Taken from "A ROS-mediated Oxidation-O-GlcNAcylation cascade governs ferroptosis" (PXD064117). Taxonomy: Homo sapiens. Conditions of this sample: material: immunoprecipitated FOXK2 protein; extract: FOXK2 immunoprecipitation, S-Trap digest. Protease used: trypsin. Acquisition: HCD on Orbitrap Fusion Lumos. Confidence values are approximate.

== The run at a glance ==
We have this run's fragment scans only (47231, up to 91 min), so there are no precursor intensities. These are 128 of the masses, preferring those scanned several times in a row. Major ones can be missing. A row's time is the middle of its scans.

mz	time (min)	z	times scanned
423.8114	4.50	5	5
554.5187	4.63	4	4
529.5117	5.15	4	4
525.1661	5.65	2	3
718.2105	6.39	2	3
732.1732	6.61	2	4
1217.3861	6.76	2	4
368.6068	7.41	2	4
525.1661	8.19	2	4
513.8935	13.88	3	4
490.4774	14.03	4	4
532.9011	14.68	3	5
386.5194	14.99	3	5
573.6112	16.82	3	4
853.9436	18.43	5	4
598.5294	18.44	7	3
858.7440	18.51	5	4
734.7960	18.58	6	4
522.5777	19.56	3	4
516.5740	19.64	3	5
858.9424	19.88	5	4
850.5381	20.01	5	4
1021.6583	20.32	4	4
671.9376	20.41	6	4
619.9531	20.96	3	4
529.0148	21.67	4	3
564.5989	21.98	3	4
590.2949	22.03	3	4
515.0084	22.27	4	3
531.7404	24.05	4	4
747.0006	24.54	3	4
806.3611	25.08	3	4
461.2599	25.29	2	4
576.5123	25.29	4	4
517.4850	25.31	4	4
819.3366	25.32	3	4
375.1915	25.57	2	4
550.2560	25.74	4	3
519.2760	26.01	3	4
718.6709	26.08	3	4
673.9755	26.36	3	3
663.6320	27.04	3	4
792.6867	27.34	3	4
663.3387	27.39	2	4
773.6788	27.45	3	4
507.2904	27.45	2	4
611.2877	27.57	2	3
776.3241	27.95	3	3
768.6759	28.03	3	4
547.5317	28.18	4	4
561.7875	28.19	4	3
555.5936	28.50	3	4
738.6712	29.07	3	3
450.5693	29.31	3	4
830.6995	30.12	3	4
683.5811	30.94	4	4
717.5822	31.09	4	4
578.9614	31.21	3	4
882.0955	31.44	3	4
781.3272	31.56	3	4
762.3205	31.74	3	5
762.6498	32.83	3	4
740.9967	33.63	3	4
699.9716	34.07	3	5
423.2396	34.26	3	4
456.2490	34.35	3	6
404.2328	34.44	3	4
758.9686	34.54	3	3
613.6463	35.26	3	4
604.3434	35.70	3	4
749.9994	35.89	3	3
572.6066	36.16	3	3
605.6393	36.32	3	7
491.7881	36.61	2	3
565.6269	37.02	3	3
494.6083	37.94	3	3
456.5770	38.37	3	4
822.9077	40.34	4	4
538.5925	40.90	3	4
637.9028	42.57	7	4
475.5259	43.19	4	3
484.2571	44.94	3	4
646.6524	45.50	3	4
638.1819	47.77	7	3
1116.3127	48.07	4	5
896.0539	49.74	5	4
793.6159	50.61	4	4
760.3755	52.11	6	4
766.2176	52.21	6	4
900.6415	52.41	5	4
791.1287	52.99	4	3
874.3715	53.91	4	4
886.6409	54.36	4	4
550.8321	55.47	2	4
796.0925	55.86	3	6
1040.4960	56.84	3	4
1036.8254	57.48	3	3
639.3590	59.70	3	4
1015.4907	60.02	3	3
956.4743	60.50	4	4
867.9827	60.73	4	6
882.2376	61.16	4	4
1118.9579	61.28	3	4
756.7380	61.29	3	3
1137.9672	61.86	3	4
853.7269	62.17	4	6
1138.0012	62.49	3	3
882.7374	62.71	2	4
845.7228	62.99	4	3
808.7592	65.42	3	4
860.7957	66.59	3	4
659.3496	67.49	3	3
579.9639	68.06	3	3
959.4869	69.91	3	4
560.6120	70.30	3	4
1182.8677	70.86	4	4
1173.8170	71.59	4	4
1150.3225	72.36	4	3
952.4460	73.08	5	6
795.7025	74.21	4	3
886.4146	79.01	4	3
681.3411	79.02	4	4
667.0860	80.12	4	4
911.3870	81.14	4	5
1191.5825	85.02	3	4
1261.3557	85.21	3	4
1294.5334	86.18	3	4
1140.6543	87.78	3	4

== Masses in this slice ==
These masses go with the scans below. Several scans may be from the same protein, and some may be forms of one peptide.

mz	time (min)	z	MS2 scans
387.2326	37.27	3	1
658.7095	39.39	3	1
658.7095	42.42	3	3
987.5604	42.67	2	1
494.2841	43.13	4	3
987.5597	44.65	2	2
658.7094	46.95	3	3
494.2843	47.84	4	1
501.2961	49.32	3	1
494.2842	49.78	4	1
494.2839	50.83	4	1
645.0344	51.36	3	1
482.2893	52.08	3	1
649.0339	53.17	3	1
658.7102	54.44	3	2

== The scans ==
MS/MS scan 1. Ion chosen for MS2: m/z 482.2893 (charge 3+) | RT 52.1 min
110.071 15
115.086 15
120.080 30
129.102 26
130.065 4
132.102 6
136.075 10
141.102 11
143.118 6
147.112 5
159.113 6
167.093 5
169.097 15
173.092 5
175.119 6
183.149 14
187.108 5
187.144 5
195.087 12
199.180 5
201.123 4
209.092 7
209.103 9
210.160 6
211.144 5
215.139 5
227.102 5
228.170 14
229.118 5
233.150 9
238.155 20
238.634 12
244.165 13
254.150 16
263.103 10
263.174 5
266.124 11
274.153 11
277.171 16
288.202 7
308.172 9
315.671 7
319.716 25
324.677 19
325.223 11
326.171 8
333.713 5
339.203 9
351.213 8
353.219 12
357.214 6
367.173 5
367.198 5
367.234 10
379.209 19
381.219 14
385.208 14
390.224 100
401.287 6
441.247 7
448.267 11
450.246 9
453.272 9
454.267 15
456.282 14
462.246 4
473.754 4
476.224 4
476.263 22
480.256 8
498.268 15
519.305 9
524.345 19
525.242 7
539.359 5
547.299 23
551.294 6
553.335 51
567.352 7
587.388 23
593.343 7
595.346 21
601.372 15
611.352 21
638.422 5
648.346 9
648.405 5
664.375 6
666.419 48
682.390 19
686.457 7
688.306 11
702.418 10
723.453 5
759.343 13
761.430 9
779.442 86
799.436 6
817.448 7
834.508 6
Top hit: VKVEPIPAIGHATL (98%)
Protein: Forkhead box protein K2 (FOXK2, Q01167)
Peaks accounted for:
110.071: imm. H
132.102: y1
210.160: b2-H2O
211.144: b2-NH3
215.139: y2-H2O
228.170: b2
233.150: y2
266.124: internal-GHA
277.171: b5²⁺
308.172: internal-IGH
326.171: internal-VEP
333.713: b6²⁺
339.203: internal-PAIG
357.214: internal-KVE
367.173: internal-GHAT
379.209: internal-AIGH
381.219: y8-H2O²⁺
390.224: y8²⁺
441.247: y4
454.267: internal-KVEP
456.282: b4
476.263: internal-PAIGH
480.256: y5-H2O
498.268: y5
547.299: internal-PAIGHA
553.335: b5
593.343: y6-H2O
611.352: y6
638.422: a6
648.405: b6-H2O
664.375: y7-H2O
666.419: b6
682.390: y7
761.430: y8-H2O
779.442: y8
834.508: b8

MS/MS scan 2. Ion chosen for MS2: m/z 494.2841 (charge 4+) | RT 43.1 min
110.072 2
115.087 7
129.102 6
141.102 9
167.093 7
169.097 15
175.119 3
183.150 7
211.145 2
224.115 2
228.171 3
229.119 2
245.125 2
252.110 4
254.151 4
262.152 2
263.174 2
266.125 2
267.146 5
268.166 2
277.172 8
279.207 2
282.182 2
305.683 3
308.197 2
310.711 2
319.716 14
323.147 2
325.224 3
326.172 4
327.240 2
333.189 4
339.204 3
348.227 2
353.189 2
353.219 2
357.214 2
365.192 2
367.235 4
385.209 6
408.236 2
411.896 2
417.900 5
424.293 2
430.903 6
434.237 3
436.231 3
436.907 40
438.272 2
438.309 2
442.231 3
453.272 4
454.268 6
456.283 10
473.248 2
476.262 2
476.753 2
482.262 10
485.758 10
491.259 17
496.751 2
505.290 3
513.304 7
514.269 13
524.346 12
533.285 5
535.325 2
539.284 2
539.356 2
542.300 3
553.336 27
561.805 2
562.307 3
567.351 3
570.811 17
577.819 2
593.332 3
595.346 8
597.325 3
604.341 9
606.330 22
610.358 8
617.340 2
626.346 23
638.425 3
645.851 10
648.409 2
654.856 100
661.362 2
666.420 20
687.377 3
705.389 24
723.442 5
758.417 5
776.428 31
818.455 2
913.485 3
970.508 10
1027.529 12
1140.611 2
Against scan 1, this peptide measures about 529.26 Da heavier. Shared peaks include scan 1's b2, b4, b5, b5²⁺ and b6. Shifted by that mass, divided by the ion's charge: scan 1's y4 to 970.508 (y9 here), y5 to 1027.529 (y10 here), y6 to 1140.611 (y11 here), y8²⁺ to 654.856 (y13²⁺ here).
Top hit: VKVEPIPAIGH[Carbamidomethyl]ATLGTASR (90%)
Protein: Forkhead box protein K2 (FOXK2, Q01167)
Peaks accounted for:
110.072: imm. H
141.102: internal-PA-CO
169.097: internal-PA
175.119: y1
211.145: b2-NH3
224.115: internal-GH[Carbamidomethyl]-CO
228.171: b2
229.119: internal-VE
245.125: y2-NH3
252.110: internal-GH[Carbamidomethyl]
262.152: y2
266.125: internal-H[Carbamidomethyl]A
268.166: b5-H2O²⁺
277.172: b5²⁺
282.182: internal-IPA
308.197: internal-PIP
323.147: internal-GH[Carbamidomethyl]A
326.172: internal-VEP
327.240: b3
333.189: y3
339.204: internal-PAIG
357.214: internal-KVE
365.192: internal-IGH[Carbamidomethyl]
434.237: y4
436.231: internal-AIGH[Carbamidomethyl]
436.907: y13³⁺
438.272: b4-H2O
454.268: internal-KVEP
456.283: b4
473.248: y5-H2O
476.753: y9-H2O²⁺
485.758: y9²⁺
491.259: y5
514.269: y10²⁺
533.285: internal-PAIGH[Carbamidomethyl]
535.325: b5-H2O
553.336: b5
561.805: y11-H2O²⁺
562.307: y11-H2O²⁺+i
570.811: y11²⁺
597.325: y12-H2O²⁺
604.341: y6
606.330: y12²⁺
638.425: a6
645.851: y13-H2O²⁺
648.409: b6-H2O
654.856: y13²⁺
666.420: b6
687.377: y7-H2O
705.389: y7
758.417: y8-H2O
776.428: y8
970.508: y9
1027.529: y10
1140.611: y11

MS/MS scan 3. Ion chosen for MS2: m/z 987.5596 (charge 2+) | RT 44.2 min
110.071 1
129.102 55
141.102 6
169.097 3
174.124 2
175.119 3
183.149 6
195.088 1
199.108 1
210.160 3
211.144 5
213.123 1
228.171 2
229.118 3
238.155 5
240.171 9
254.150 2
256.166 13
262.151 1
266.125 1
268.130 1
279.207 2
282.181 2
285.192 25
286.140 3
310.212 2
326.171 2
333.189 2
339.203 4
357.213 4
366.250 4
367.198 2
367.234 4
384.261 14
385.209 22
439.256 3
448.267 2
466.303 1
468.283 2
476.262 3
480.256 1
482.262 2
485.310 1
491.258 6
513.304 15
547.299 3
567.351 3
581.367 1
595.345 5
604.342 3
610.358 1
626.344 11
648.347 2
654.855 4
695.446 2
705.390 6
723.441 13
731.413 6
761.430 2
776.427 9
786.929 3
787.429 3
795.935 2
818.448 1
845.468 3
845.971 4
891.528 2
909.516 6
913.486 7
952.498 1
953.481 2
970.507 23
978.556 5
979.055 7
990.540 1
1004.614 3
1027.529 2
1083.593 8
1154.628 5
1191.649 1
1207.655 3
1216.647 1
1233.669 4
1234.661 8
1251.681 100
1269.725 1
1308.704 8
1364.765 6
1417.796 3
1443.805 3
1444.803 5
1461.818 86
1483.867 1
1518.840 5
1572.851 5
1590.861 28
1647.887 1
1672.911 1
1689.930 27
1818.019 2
The same neutral mass as scan 2, in a different charge state. A modification may sit on another residue here, which would move the fragments between the two sites. Recurring here: that scan's y1, y2, y3, y5, y6, y7 and y8.
Top hit: [Carbamidomethyl]-VKVEPIPAIGHATLGTASR (90%)
Protein: Forkhead box protein K2 (FOXK2, Q01167)
Peaks accounted for:
110.071: imm. H
129.102: a1
141.102: internal-PA-CO
169.097: internal-PA
175.119: y1
183.149: internal-PI-CO
195.088: internal-GH
211.144: internal-PI
228.171: internal-KV
229.118: internal-VE
262.151: y2
266.125: internal-GHA
282.181: internal-IPA
285.192: b2
326.171: internal-VEP
333.189: y3
339.203: internal-PAIG
357.213: internal-KVE
366.250: b3-H2O
367.234: b3-NH3
384.261: b3
439.256: internal-VEPI
476.262: internal-PAIGH
485.310: a4
491.258: y5
513.304: b4
547.299: internal-PAIGHA
604.342: y6
610.358: b5
626.344: y13²⁺
695.446: a6
705.390: y7
723.441: b6
731.413: y15²⁺
776.427: y8
786.929: y16-H2O²⁺
787.429: y16-H2O²⁺+i
795.935: y16²⁺
845.468: y17²⁺
845.971: y17²⁺+i
891.528: b8
909.516: y18²⁺
913.486: y9
952.498: y10-H2O
953.481: y10-NH3
970.507: y10
978.556: prec-H2O²⁺
979.055: prec-NH3²⁺
1004.614: b9
1083.593: y11
1154.628: y12
1233.669: y13-H2O
1234.661: y13-NH3
1251.681: y13
1269.725: b12
1364.765: y14
1443.805: y15-H2O
1444.803: y15-NH3
1461.818: y15
1483.867: b14
1572.851: y16-H2O
1590.861: y16
1672.911: y17-NH3
1689.930: y17
1818.019: y18

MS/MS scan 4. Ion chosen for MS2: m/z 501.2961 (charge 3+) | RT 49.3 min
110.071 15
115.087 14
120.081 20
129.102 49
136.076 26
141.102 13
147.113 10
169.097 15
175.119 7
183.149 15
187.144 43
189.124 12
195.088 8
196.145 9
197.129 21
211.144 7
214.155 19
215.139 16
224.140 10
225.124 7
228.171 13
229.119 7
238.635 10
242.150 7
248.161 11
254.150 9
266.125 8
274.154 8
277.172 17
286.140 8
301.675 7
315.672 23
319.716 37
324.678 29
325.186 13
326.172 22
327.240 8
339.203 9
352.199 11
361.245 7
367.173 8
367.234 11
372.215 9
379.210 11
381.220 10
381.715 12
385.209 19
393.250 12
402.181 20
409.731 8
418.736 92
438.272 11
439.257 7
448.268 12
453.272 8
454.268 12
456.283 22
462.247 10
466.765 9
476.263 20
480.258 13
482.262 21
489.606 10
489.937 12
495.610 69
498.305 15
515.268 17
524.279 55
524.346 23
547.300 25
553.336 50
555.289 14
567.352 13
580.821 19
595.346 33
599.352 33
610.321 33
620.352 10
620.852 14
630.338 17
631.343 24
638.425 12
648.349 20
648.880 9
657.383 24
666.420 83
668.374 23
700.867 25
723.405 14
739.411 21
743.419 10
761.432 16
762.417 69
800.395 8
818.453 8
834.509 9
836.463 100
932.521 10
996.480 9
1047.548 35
Against scan 1, this peptide measures about 57.02 Da heavier. The peaks in common include that scan's b2, b4, b5, b5²⁺, b6 and b8. Shifted by that mass: that scan's y1 to 189.124 (y2 here), y5 to 555.289 (y6 here), y6 to 668.374 (y7 here), y7 to 739.411 (y8 here), y8 to 836.463 (y9 here).
Top hit: VKVEPIPAIGHATLG (99%)
Protein: Forkhead box protein K2 (FOXK2, Q01167)
Peaks accounted for:
110.071: imm. H
189.124: y2
211.144: b2-NH3
228.171: b2
242.150: internal-AIG
266.125: internal-GHA
277.172: b5²⁺
326.172: internal-VEP
327.240: b3
339.203: internal-PAIG
367.173: internal-GHAT
379.210: internal-AIGH
409.731: y9-H2O²⁺
418.736: y9²⁺
438.272: b4-H2O
439.257: b4-NH3
454.268: internal-KVEP
456.283: b4
476.263: internal-PAIGH
480.258: y5-H2O
547.300: internal-PAIGHA
553.336: b5
555.289: y6
638.425: a6
657.383: b13²⁺
666.420: b6
668.374: y7
739.411: y8
818.453: y9-H2O
834.509: b8
836.463: y9

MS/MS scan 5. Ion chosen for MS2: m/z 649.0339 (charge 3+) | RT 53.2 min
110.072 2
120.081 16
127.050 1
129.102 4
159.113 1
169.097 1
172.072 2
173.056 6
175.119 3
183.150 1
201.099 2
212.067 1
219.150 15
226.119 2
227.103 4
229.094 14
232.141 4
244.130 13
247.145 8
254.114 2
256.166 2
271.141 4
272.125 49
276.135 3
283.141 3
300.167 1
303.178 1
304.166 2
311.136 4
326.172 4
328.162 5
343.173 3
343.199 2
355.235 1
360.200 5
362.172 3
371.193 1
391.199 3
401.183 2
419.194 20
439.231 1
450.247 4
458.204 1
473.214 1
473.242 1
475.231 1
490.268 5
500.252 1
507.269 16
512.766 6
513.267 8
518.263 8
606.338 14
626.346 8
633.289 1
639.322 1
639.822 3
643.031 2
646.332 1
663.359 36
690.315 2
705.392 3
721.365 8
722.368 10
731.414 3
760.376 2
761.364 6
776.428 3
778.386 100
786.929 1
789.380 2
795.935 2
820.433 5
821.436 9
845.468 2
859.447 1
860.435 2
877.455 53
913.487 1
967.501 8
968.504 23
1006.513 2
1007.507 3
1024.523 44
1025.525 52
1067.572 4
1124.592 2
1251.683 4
Top hit: [Formyl]-VKVEPIPAIGHATLGTASR (25%) or VK[Formyl]VEPIPAIGHATLGTASR (10%)
Too few site-determining ions to place the modification firmly.
Protein: Forkhead box protein K2 (FOXK2, Q01167), if the peptide is right
Peaks accounted for (first sequence):
110.072: imm. H
175.119: y1
256.166: b2
355.235: b3
626.346: y13²⁺
643.031: prec-H2O³⁺
705.392: y7
731.414: y15²⁺
776.428: y8
786.929: y16-H2O²⁺
795.935: y16²⁺
845.468: y17²⁺
913.487: y9
1251.683: y13

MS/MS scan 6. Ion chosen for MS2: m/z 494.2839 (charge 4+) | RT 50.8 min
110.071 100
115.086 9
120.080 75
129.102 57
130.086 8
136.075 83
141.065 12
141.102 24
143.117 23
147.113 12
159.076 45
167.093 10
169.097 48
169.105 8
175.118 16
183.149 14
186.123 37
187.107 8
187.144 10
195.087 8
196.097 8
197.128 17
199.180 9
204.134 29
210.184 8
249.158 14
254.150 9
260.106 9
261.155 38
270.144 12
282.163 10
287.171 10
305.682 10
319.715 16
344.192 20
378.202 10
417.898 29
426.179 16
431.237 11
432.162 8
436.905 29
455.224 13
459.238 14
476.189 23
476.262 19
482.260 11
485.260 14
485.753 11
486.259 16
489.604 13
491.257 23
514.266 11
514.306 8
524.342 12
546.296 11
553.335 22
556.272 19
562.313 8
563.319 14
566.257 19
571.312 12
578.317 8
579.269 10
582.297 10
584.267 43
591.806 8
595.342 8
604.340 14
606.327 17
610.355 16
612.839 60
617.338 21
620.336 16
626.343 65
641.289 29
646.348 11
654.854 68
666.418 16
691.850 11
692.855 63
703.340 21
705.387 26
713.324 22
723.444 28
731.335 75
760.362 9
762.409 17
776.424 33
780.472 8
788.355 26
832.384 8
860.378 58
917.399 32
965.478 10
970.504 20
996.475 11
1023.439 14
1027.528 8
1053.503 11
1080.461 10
The same precursor as scan 2, but 8 min later. Shared peaks include scan 2's y8, y9, y9²⁺, y10, y10²⁺, y12²⁺, y13²⁺ and y13³⁺.
Top hit: VKVEPIPAIGH[Carbamidomethyl]ATLGTASR (85%)
Protein: Forkhead box protein K2 (FOXK2, Q01167)
Peaks accounted for:
110.071: imm. H
175.118: y1
344.192: y7-H2O²⁺
436.905: y13³⁺
485.753: y9²⁺
491.257: y5
514.266: y10²⁺
553.335: b5
604.340: y6
606.327: y12²⁺
654.854: y13²⁺
666.418: b6
705.387: y7
776.424: y8
970.504: y9
1027.528: y10

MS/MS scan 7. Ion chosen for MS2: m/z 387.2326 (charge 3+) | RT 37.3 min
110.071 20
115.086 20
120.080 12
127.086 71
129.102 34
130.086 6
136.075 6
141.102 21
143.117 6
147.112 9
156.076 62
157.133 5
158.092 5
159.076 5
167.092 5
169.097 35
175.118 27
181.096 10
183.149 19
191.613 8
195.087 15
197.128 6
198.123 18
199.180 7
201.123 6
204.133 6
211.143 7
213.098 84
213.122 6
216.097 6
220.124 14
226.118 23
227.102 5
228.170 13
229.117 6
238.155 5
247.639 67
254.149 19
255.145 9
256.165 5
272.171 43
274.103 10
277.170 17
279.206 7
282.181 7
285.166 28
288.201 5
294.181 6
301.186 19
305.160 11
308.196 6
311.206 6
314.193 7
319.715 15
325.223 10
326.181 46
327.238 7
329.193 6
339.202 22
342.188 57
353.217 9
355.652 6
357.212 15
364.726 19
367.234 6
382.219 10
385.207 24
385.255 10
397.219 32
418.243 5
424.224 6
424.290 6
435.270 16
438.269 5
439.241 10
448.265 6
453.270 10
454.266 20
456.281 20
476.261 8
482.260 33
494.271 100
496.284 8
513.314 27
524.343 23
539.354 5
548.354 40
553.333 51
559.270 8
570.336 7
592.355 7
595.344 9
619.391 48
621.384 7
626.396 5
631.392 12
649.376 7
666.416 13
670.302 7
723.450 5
Against scan 1, this peptide measures about 285.17 Da lighter. Shared peaks include scan 1's b2, b4, b5, b5²⁺ and b6. Shifted by that mass: that scan's y4 to 156.076 (y1 here), y5 to 213.098 (y2 here), y6 to 326.181 (y3 here), y7 to 397.219 (y4 here), y8 to 494.271 (y5 here).
Top hit: VKVEPIPAIGH (99%)
Protein: Forkhead box protein K2 (FOXK2, Q01167)
Peaks accounted for:
110.071: imm. H
156.076: y1
195.087: y2-H2O
211.143: b2-NH3
213.098: y2
228.170: b2
247.639: y5²⁺
277.170: b5²⁺
282.181: internal-IPA
308.196: internal-PIP
326.181: y3
327.238: b3
339.202: internal-PAIG
357.212: internal-KVE
397.219: y4
438.269: b4-H2O
454.266: internal-KVEP
456.281: b4
494.271: y5
553.333: b5
666.416: b6

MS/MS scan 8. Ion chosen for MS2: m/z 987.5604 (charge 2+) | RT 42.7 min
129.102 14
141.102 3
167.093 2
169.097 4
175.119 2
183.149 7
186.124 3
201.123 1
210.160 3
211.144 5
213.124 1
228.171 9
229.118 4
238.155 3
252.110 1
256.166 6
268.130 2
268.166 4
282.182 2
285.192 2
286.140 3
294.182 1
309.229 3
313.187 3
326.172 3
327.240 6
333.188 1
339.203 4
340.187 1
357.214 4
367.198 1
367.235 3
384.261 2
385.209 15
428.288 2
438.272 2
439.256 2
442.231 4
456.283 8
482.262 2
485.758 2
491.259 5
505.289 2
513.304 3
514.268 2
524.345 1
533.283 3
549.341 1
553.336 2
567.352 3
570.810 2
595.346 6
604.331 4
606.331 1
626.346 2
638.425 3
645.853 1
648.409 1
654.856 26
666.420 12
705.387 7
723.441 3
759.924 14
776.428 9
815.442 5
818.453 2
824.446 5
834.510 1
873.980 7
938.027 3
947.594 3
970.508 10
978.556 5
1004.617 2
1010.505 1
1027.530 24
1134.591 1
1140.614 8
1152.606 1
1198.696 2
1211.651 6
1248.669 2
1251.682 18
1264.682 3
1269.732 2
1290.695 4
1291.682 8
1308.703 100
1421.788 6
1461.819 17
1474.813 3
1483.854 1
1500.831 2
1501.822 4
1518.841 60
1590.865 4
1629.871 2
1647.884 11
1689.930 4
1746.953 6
Same neutral mass as scan 6, in a different charge state, but 8 min earlier. The peaks in common include scan 6's y7, y8, y9, y9²⁺, y10, y10²⁺, y12²⁺ and y13²⁺.
Top hit: VKVEPIPAIGH[Carbamidomethyl]ATLGTASR (90%)
Protein: Forkhead box protein K2 (FOXK2, Q01167)
Peaks accounted for:
141.102: internal-PA-CO
169.097: internal-PA
175.119: y1
201.123: internal-VE-CO
210.160: b2-H2O
211.144: b2-NH3
228.171: b2
229.118: internal-VE
252.110: internal-GH[Carbamidomethyl]
282.182: internal-IPA
309.229: b3-H2O
326.172: internal-VEP
327.240: b3
333.188: y3
339.203: internal-PAIG
340.187: internal-EPI
357.214: internal-KVE
428.288: a4
438.272: b4-H2O
439.256: b4-NH3
456.283: b4
485.758: y9²⁺
491.259: y5
514.268: y10²⁺
533.283: internal-PAIGH[Carbamidomethyl]
549.341: internal-PIPAIG
553.336: b5
570.810: y11²⁺
606.331: y12²⁺
638.425: a6
645.853: y13-H2O²⁺
648.409: b6-H2O
654.856: y13²⁺
666.420: b6
705.387: y7
759.924: y15²⁺
776.428: y8
815.442: y16-H2O²⁺
824.446: y16²⁺
834.510: b8
873.980: y17²⁺
938.027: y18²⁺
947.594: b9
970.508: y9
978.556: prec-H2O²⁺
1004.617: b10
1010.505: y10-NH3
1027.530: y10
1140.614: y11
1198.696: b11
1211.651: y12
1269.732: b12
1290.695: y13-H2O
1291.682: y13-NH3
1308.703: y13
1421.788: y14
1483.854: b14
1500.831: y15-H2O
1501.822: y15-NH3
1518.841: y15
1629.871: y16-H2O
1647.884: y16
1746.953: y17

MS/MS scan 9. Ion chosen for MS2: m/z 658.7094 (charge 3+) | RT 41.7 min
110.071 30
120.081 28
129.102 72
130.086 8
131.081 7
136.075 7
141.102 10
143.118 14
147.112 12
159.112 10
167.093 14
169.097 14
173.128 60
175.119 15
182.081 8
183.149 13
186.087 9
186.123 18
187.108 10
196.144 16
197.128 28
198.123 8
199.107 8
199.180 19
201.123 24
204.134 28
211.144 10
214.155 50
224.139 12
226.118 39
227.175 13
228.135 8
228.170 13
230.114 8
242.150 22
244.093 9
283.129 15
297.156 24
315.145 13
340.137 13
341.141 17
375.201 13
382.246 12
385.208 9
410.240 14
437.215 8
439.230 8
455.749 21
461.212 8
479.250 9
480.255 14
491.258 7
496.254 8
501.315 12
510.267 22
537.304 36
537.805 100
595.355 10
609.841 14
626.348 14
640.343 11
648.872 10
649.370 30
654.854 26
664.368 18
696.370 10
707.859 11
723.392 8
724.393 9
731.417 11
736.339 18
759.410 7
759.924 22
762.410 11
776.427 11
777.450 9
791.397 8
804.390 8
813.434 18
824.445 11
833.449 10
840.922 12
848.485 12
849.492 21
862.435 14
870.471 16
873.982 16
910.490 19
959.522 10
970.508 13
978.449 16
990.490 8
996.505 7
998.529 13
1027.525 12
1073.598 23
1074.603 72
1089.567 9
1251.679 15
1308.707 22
Top hit: not identified

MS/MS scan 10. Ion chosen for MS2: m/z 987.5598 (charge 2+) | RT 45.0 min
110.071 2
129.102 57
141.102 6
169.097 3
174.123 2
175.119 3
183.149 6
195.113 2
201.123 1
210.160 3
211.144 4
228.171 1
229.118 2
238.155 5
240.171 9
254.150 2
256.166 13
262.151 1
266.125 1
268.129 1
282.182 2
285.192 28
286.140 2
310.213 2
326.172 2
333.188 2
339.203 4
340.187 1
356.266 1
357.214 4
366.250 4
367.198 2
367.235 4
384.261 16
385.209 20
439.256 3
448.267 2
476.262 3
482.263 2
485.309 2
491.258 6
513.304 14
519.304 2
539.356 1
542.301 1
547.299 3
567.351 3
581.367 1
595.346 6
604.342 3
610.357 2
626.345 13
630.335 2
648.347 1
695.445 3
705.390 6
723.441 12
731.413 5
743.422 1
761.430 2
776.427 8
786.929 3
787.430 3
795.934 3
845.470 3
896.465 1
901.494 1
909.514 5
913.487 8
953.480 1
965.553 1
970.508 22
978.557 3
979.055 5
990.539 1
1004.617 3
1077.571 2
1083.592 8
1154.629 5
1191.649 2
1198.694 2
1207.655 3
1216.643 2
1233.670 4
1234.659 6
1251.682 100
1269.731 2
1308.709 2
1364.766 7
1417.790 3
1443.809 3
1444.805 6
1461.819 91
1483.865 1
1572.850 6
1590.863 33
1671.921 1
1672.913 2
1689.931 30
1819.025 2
Same precursor as scan 3. Shared peaks include scan 3's y14, y15, y15²⁺, y16, y16²⁺, y17, y17²⁺ and y18²⁺.
Top hit: [Carbamidomethyl]-VKVEPIPAIGHATLGTASR (90%)
Protein: Forkhead box protein K2 (FOXK2, Q01167)
Peaks accounted for:
110.071: imm. H
129.102: a1
141.102: internal-PA-CO
169.097: internal-PA
175.119: y1
183.149: internal-PI-CO
201.123: internal-VE-CO
211.144: internal-PI
228.171: internal-KV
229.118: internal-VE
262.151: y2
266.125: internal-GHA
282.182: internal-IPA
285.192: b2
326.172: internal-VEP
333.188: y3
339.203: internal-PAIG
340.187: internal-EPI
356.266: a3
357.214: internal-KVE
366.250: b3-H2O
367.235: b3-NH3
384.261: b3
439.256: internal-VEPI
476.262: internal-PAIGH
485.309: a4
491.258: y5
513.304: b4
542.301: y11²⁺
547.299: internal-PAIGHA
604.342: y6
610.357: b5
626.345: y13²⁺
695.445: a6
705.390: y7
723.441: b6
731.413: y15²⁺
776.427: y8
786.929: y16-H2O²⁺
787.430: y16-H2O²⁺+i
795.934: y16²⁺
845.470: y17²⁺
896.465: y9-NH3
909.514: y18²⁺
913.487: y9
953.480: y10-NH3
970.508: y10
978.557: prec-H2O²⁺
979.055: prec-NH3²⁺
1004.617: b9
1083.592: y11
1154.629: y12
1198.694: b11
1233.670: y13-H2O
1234.659: y13-NH3
1251.682: y13
1269.731: b12
1364.766: y14
1443.809: y15-H2O
1444.805: y15-NH3
1461.819: y15
1483.865: b14
1572.850: y16-H2O
1590.863: y16
1671.921: y17-H2O
1672.913: y17-NH3
1689.931: y17

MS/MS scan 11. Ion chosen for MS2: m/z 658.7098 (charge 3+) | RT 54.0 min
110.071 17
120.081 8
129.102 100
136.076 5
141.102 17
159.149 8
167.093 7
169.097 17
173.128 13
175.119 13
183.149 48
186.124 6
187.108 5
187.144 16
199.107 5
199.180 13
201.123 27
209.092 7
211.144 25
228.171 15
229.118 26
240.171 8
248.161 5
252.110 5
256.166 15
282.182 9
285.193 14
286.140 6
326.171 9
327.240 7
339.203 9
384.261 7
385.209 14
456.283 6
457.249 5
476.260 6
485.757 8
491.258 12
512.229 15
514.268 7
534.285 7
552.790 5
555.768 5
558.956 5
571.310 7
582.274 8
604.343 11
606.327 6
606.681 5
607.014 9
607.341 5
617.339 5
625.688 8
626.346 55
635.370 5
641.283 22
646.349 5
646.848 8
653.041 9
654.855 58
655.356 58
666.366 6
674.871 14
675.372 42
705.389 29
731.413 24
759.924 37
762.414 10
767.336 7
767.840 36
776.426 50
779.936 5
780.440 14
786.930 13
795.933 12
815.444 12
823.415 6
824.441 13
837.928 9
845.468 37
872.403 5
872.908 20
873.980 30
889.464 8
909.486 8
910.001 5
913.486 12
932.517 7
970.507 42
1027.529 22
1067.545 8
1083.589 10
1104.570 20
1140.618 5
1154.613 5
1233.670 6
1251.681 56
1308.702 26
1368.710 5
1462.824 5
Top hit: unknown

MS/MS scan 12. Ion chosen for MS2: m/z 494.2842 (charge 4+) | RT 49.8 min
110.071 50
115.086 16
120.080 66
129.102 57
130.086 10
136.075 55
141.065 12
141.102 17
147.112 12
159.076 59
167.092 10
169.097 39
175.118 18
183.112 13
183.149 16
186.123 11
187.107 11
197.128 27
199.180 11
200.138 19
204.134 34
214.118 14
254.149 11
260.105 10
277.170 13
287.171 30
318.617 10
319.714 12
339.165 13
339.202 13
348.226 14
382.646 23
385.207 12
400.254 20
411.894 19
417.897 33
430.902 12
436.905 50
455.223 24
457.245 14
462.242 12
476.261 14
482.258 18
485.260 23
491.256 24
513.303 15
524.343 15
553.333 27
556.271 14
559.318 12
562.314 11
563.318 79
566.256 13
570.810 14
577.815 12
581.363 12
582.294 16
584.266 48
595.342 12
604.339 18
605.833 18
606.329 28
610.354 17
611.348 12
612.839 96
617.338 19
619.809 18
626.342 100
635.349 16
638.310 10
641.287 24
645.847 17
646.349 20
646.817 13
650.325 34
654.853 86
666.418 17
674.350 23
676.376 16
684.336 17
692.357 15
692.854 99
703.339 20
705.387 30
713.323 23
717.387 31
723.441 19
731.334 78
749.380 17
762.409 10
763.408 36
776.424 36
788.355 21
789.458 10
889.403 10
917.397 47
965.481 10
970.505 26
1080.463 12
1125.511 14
Top hit: [Carbamidomethyl]-VKVEPIPAIGHATLGTASR (30%) or VKVE[Carbamidomethyl]PIPAIGHATLGTASR (30%) or VK[Carbamidomethyl]VEPIPAIGHATLGTASR (10%)
Too few site-determining ions to place the modification firmly.
Protein: Forkhead box protein K2 (FOXK2, Q01167), if the peptide is right
Peaks accounted for (first sequence):
110.071: imm. H
129.102: a1
175.118: y1
417.897: y13³⁺
457.245: y9²⁺
491.256: y5
513.303: b4
577.815: y12²⁺
604.339: y6
610.354: b5
617.338: y13-H2O²⁺
626.342: y13²⁺
705.387: y7
723.441: b6
776.424: y8
970.505: y10

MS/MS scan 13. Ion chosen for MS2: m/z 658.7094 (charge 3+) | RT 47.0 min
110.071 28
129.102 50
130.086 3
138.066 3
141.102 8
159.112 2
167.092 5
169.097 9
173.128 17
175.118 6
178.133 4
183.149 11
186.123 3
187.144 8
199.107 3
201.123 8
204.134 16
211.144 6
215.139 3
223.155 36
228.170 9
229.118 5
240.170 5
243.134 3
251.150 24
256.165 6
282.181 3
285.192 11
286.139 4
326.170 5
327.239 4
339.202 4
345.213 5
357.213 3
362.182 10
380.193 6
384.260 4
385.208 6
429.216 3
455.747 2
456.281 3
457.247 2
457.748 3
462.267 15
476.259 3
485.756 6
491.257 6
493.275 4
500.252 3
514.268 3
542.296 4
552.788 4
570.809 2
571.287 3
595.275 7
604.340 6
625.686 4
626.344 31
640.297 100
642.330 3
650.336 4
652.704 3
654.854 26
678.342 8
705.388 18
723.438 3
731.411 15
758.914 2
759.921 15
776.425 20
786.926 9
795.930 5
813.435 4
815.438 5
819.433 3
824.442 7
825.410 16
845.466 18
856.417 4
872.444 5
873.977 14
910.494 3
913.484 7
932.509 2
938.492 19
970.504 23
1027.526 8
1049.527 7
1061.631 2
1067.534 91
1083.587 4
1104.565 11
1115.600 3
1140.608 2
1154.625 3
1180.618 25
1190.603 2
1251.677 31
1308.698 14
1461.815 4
Same neutral mass as scan 6, at another charge, but 4 min earlier. A modification may sit on another residue here, which would move the fragments between the two sites. Recurring here: scan 6's y1, y5, y6, y7 and y8.
Top hit: VKVE[Carbamidomethyl]PIPAIGHATLGTASR (55%) or [Carbamidomethyl]-VKVEPIPAIGHATLGTASR (5%)
Too few site-determining ions to place the modification firmly.
Protein: Forkhead box protein K2 (FOXK2, Q01167), if the peptide is right
Peaks accounted for (first sequence):
110.071: imm. H
175.118: y1
211.144: b2-NH3
228.170: b2
282.181: internal-IPA
327.239: b3
339.202: internal-PAIG
457.247: y9²⁺
476.259: internal-PAIGH
485.756: y10²⁺
491.257: y5
542.296: y11²⁺
604.340: y6
625.686: y18³⁺
626.344: y13²⁺
652.704: prec-H2O³⁺
705.388: y7
723.438: b6
731.411: y15²⁺
776.425: y8
815.438: y16-H2O²⁺
824.442: y16²⁺
873.977: y17²⁺
913.484: y9
970.504: y10
1061.631: b10
1083.587: y11
1154.625: y12
1251.677: y13
1461.815: y15

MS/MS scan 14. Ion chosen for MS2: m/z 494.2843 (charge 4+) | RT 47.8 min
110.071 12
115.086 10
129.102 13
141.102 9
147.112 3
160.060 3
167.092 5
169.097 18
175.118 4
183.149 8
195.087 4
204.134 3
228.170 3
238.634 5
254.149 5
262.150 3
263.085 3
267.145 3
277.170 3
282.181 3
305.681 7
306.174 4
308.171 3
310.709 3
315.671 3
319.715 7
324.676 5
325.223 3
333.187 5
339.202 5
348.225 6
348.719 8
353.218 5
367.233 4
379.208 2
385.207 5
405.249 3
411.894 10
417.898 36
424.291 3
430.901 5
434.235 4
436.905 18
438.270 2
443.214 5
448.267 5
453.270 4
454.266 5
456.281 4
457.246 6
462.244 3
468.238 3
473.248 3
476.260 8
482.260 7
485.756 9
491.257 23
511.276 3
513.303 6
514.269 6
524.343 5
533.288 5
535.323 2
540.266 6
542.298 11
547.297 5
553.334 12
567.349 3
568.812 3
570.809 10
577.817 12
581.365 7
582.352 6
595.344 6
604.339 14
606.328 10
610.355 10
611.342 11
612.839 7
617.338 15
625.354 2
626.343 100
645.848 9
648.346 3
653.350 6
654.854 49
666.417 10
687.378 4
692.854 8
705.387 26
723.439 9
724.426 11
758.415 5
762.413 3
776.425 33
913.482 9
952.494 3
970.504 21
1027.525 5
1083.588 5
Top hit: VKVE[Carbamidomethyl]PIPAIGHATLGTASR (25%) or [Carbamidomethyl]-VKVEPIPAIGHATLGTASR (15%)
Too few site-determining ions to place the modification firmly.
Protein: Forkhead box protein K2 (FOXK2, Q01167), if the peptide is right
Peaks accounted for (first sequence):
110.071: imm. H
141.102: internal-PA-CO
167.092: internal-GH-CO
169.097: internal-PA
175.118: y1
195.087: internal-GH
228.170: b2
262.150: y2
282.181: internal-IPA
305.681: b5²⁺
308.171: internal-IGH
333.187: y3
339.202: internal-PAIG
353.218: b6-H2O²⁺
379.208: internal-AIGH
417.898: y13³⁺
434.235: y4
457.246: y9²⁺
473.248: y5-H2O
476.260: internal-PAIGH
485.756: y10²⁺
491.257: y5
513.303: b4
533.288: y11-H2O²⁺
542.298: y11²⁺
547.297: internal-PAIGHA
568.812: y12-H2O²⁺
577.817: y12²⁺
604.339: y6
610.355: b5
617.338: y13-H2O²⁺
626.343: y13²⁺
687.378: y7-H2O
705.387: y7
723.439: b6
758.415: y8-H2O
776.425: y8
913.482: y9
952.494: y10-H2O
970.504: y10
1083.588: y11

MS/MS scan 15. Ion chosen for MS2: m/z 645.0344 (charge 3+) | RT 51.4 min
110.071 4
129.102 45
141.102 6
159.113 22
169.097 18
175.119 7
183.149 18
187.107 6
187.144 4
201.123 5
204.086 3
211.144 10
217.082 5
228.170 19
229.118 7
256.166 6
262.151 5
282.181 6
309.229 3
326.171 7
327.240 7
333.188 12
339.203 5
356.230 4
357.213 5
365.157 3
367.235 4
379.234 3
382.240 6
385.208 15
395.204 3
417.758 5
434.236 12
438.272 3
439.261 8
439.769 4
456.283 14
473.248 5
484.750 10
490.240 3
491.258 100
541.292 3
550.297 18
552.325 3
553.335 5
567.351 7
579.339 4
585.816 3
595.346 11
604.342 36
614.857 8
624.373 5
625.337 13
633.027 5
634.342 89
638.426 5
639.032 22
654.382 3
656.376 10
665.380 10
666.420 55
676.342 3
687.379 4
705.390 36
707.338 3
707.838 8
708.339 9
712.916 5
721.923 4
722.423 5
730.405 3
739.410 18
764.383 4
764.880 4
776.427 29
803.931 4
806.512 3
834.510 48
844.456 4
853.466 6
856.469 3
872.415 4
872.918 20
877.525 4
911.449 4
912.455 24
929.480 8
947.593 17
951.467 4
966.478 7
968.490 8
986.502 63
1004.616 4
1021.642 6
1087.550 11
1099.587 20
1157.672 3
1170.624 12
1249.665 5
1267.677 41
Compared with scan 3, this peptide measures about 41.02 Da lighter. Shared peaks include that scan's y1, y2, y3, y5, y6, y7 and y8. Shifted by that mass: scan 3's y10 to 929.480 (y9 here).
Top hit: VKVEPIPAIGH[Oxidation]ATLGTASR (90%)
Protein: Forkhead box protein K2 (FOXK2, Q01167)
Peaks accounted for:
110.071: imm. H
141.102: internal-PA-CO
169.097: internal-PA
175.119: y1
201.123: internal-VE-CO
211.144: b2-NH3
228.170: b2
229.118: internal-VE
262.151: y2
282.181: internal-IPA
309.229: b3-H2O
326.171: internal-VEP
327.240: b3
333.188: y3
339.203: internal-PAIG
357.213: internal-KVE
379.234: internal-PIPA
382.240: b7²⁺
395.204: internal-AIGH[Oxidation]
417.758: b8²⁺
434.236: y4
438.272: b4-H2O
456.283: b4
473.248: y5-H2O
484.750: y10-H2O²⁺
491.258: y5
541.292: y11-H2O²⁺
550.297: y11²⁺
553.335: b5
579.339: b11²⁺
585.816: y12²⁺
604.342: y6
614.857: b12²⁺
625.337: y13-H2O²⁺
634.342: y13²⁺
638.426: a6
639.032: prec-H2O³⁺
656.376: b13-H2O²⁺
665.380: b13²⁺
666.420: b6
687.379: y7-H2O
705.390: y7
712.916: b14-H2O²⁺
721.923: b14²⁺
722.423: b14²⁺+i
730.405: y15-H2O²⁺
739.410: y15²⁺
776.427: y8
803.931: y16²⁺
806.512: a8
834.510: b8
844.456: y17-H2O²⁺
853.466: y17²⁺
912.455: y9-NH3
929.480: y9
947.593: b9
968.490: y10-H2O
986.502: y10
1004.616: b10
1099.587: y11
1157.672: b11
1170.624: y12
1249.665: y13-H2O
1267.677: y13

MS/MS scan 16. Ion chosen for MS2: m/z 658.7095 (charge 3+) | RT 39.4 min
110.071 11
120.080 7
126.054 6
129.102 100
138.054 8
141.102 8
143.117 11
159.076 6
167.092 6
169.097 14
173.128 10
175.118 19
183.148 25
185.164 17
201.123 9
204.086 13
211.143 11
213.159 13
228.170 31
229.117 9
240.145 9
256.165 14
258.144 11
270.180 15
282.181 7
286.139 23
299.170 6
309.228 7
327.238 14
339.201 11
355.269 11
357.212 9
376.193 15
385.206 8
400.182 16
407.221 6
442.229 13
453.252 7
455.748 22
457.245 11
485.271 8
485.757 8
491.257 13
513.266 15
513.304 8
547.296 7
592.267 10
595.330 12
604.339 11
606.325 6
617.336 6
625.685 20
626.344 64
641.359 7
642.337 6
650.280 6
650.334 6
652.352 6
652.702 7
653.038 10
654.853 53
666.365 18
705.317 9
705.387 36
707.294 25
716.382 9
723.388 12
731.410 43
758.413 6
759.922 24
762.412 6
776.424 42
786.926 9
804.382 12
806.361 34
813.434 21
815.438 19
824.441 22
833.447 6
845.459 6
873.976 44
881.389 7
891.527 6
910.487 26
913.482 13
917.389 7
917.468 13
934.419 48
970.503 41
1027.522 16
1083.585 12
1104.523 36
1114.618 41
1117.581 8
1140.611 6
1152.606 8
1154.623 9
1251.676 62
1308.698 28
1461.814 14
Same neutral mass as scan 6, in a different charge state, but 11 min earlier. A modification may sit on another residue here, which would move the fragments between the two sites. The peaks in common include scan 6's y1, y5, y6, y7 and y8.
Top hit: VKVE[Carbamidomethyl]PIPAIGHATLGTASR (90%)
Protein: Forkhead box protein K2 (FOXK2, Q01167)
Peaks accounted for:
110.071: imm. H
175.118: y1
211.143: b2-NH3
228.170: b2
282.181: internal-IPA
309.228: b3-H2O
327.238: b3
339.201: internal-PAIG
457.245: y9²⁺
485.757: y10²⁺
491.257: y5
513.304: b4
547.296: internal-PAIGHA
604.339: y6
617.336: y13-H2O²⁺
625.685: y18³⁺
626.344: y13²⁺
652.702: prec-H2O³⁺
653.038: prec-NH3³⁺
705.387: y7
731.410: y15²⁺
758.413: y8-H2O
776.424: y8
815.438: y16-H2O²⁺
824.441: y16²⁺
873.976: y17²⁺
891.527: b8
913.482: y9
970.503: y10
1083.585: y11
1154.623: y12
1251.676: y13
1461.814: y15

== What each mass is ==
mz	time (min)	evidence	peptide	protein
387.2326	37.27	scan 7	VKVEPIPAIGH	FOXK2
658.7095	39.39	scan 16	VKVE[Carbamidomethyl]PIPAIGHATLGTASR	FOXK2
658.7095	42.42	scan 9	unlabelled	-
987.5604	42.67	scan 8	VKVEPIPAIGH[Carbamidomethyl]ATLGTASR	FOXK2
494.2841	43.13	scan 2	VKVEPIPAIGH[Carbamidomethyl]ATLGTASR	FOXK2
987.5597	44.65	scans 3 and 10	[Carbamidomethyl]-VKVEPIPAIGHATLGTASR	FOXK2
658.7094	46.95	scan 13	VKVE[Carbamidomethyl]PIPAIGHATLGTASR (uncertain)	FOXK2, if the peptide is right
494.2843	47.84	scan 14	VKVE[Carbamidomethyl]PIPAIGHATLGTASR (only a guess)	FOXK2, if the peptide is right
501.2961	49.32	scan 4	VKVEPIPAIGHATLG	FOXK2
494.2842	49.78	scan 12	[Carbamidomethyl]-VKVEPIPAIGHATLGTASR (only a guess)	FOXK2, if the peptide is right
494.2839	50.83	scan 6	VKVEPIPAIGH[Carbamidomethyl]ATLGTASR	FOXK2
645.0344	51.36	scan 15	VKVEPIPAIGH[Oxidation]ATLGTASR	FOXK2
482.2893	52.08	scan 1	VKVEPIPAIGHATL	FOXK2
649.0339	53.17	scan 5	[Formyl]-VKVEPIPAIGHATLGTASR (only a guess)	FOXK2, if the peptide is right
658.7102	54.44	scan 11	unlabelled	-

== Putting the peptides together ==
- Scans 1, 2, 3, 4, 6, 7, 8, 10, 15 and 16: 4 peptides of Forkhead box protein K2 (FOXK2, Q01167). These scans cover residues 526-544 of its 660 residues. Scans 5, 12, 13 and 14 may belong here too.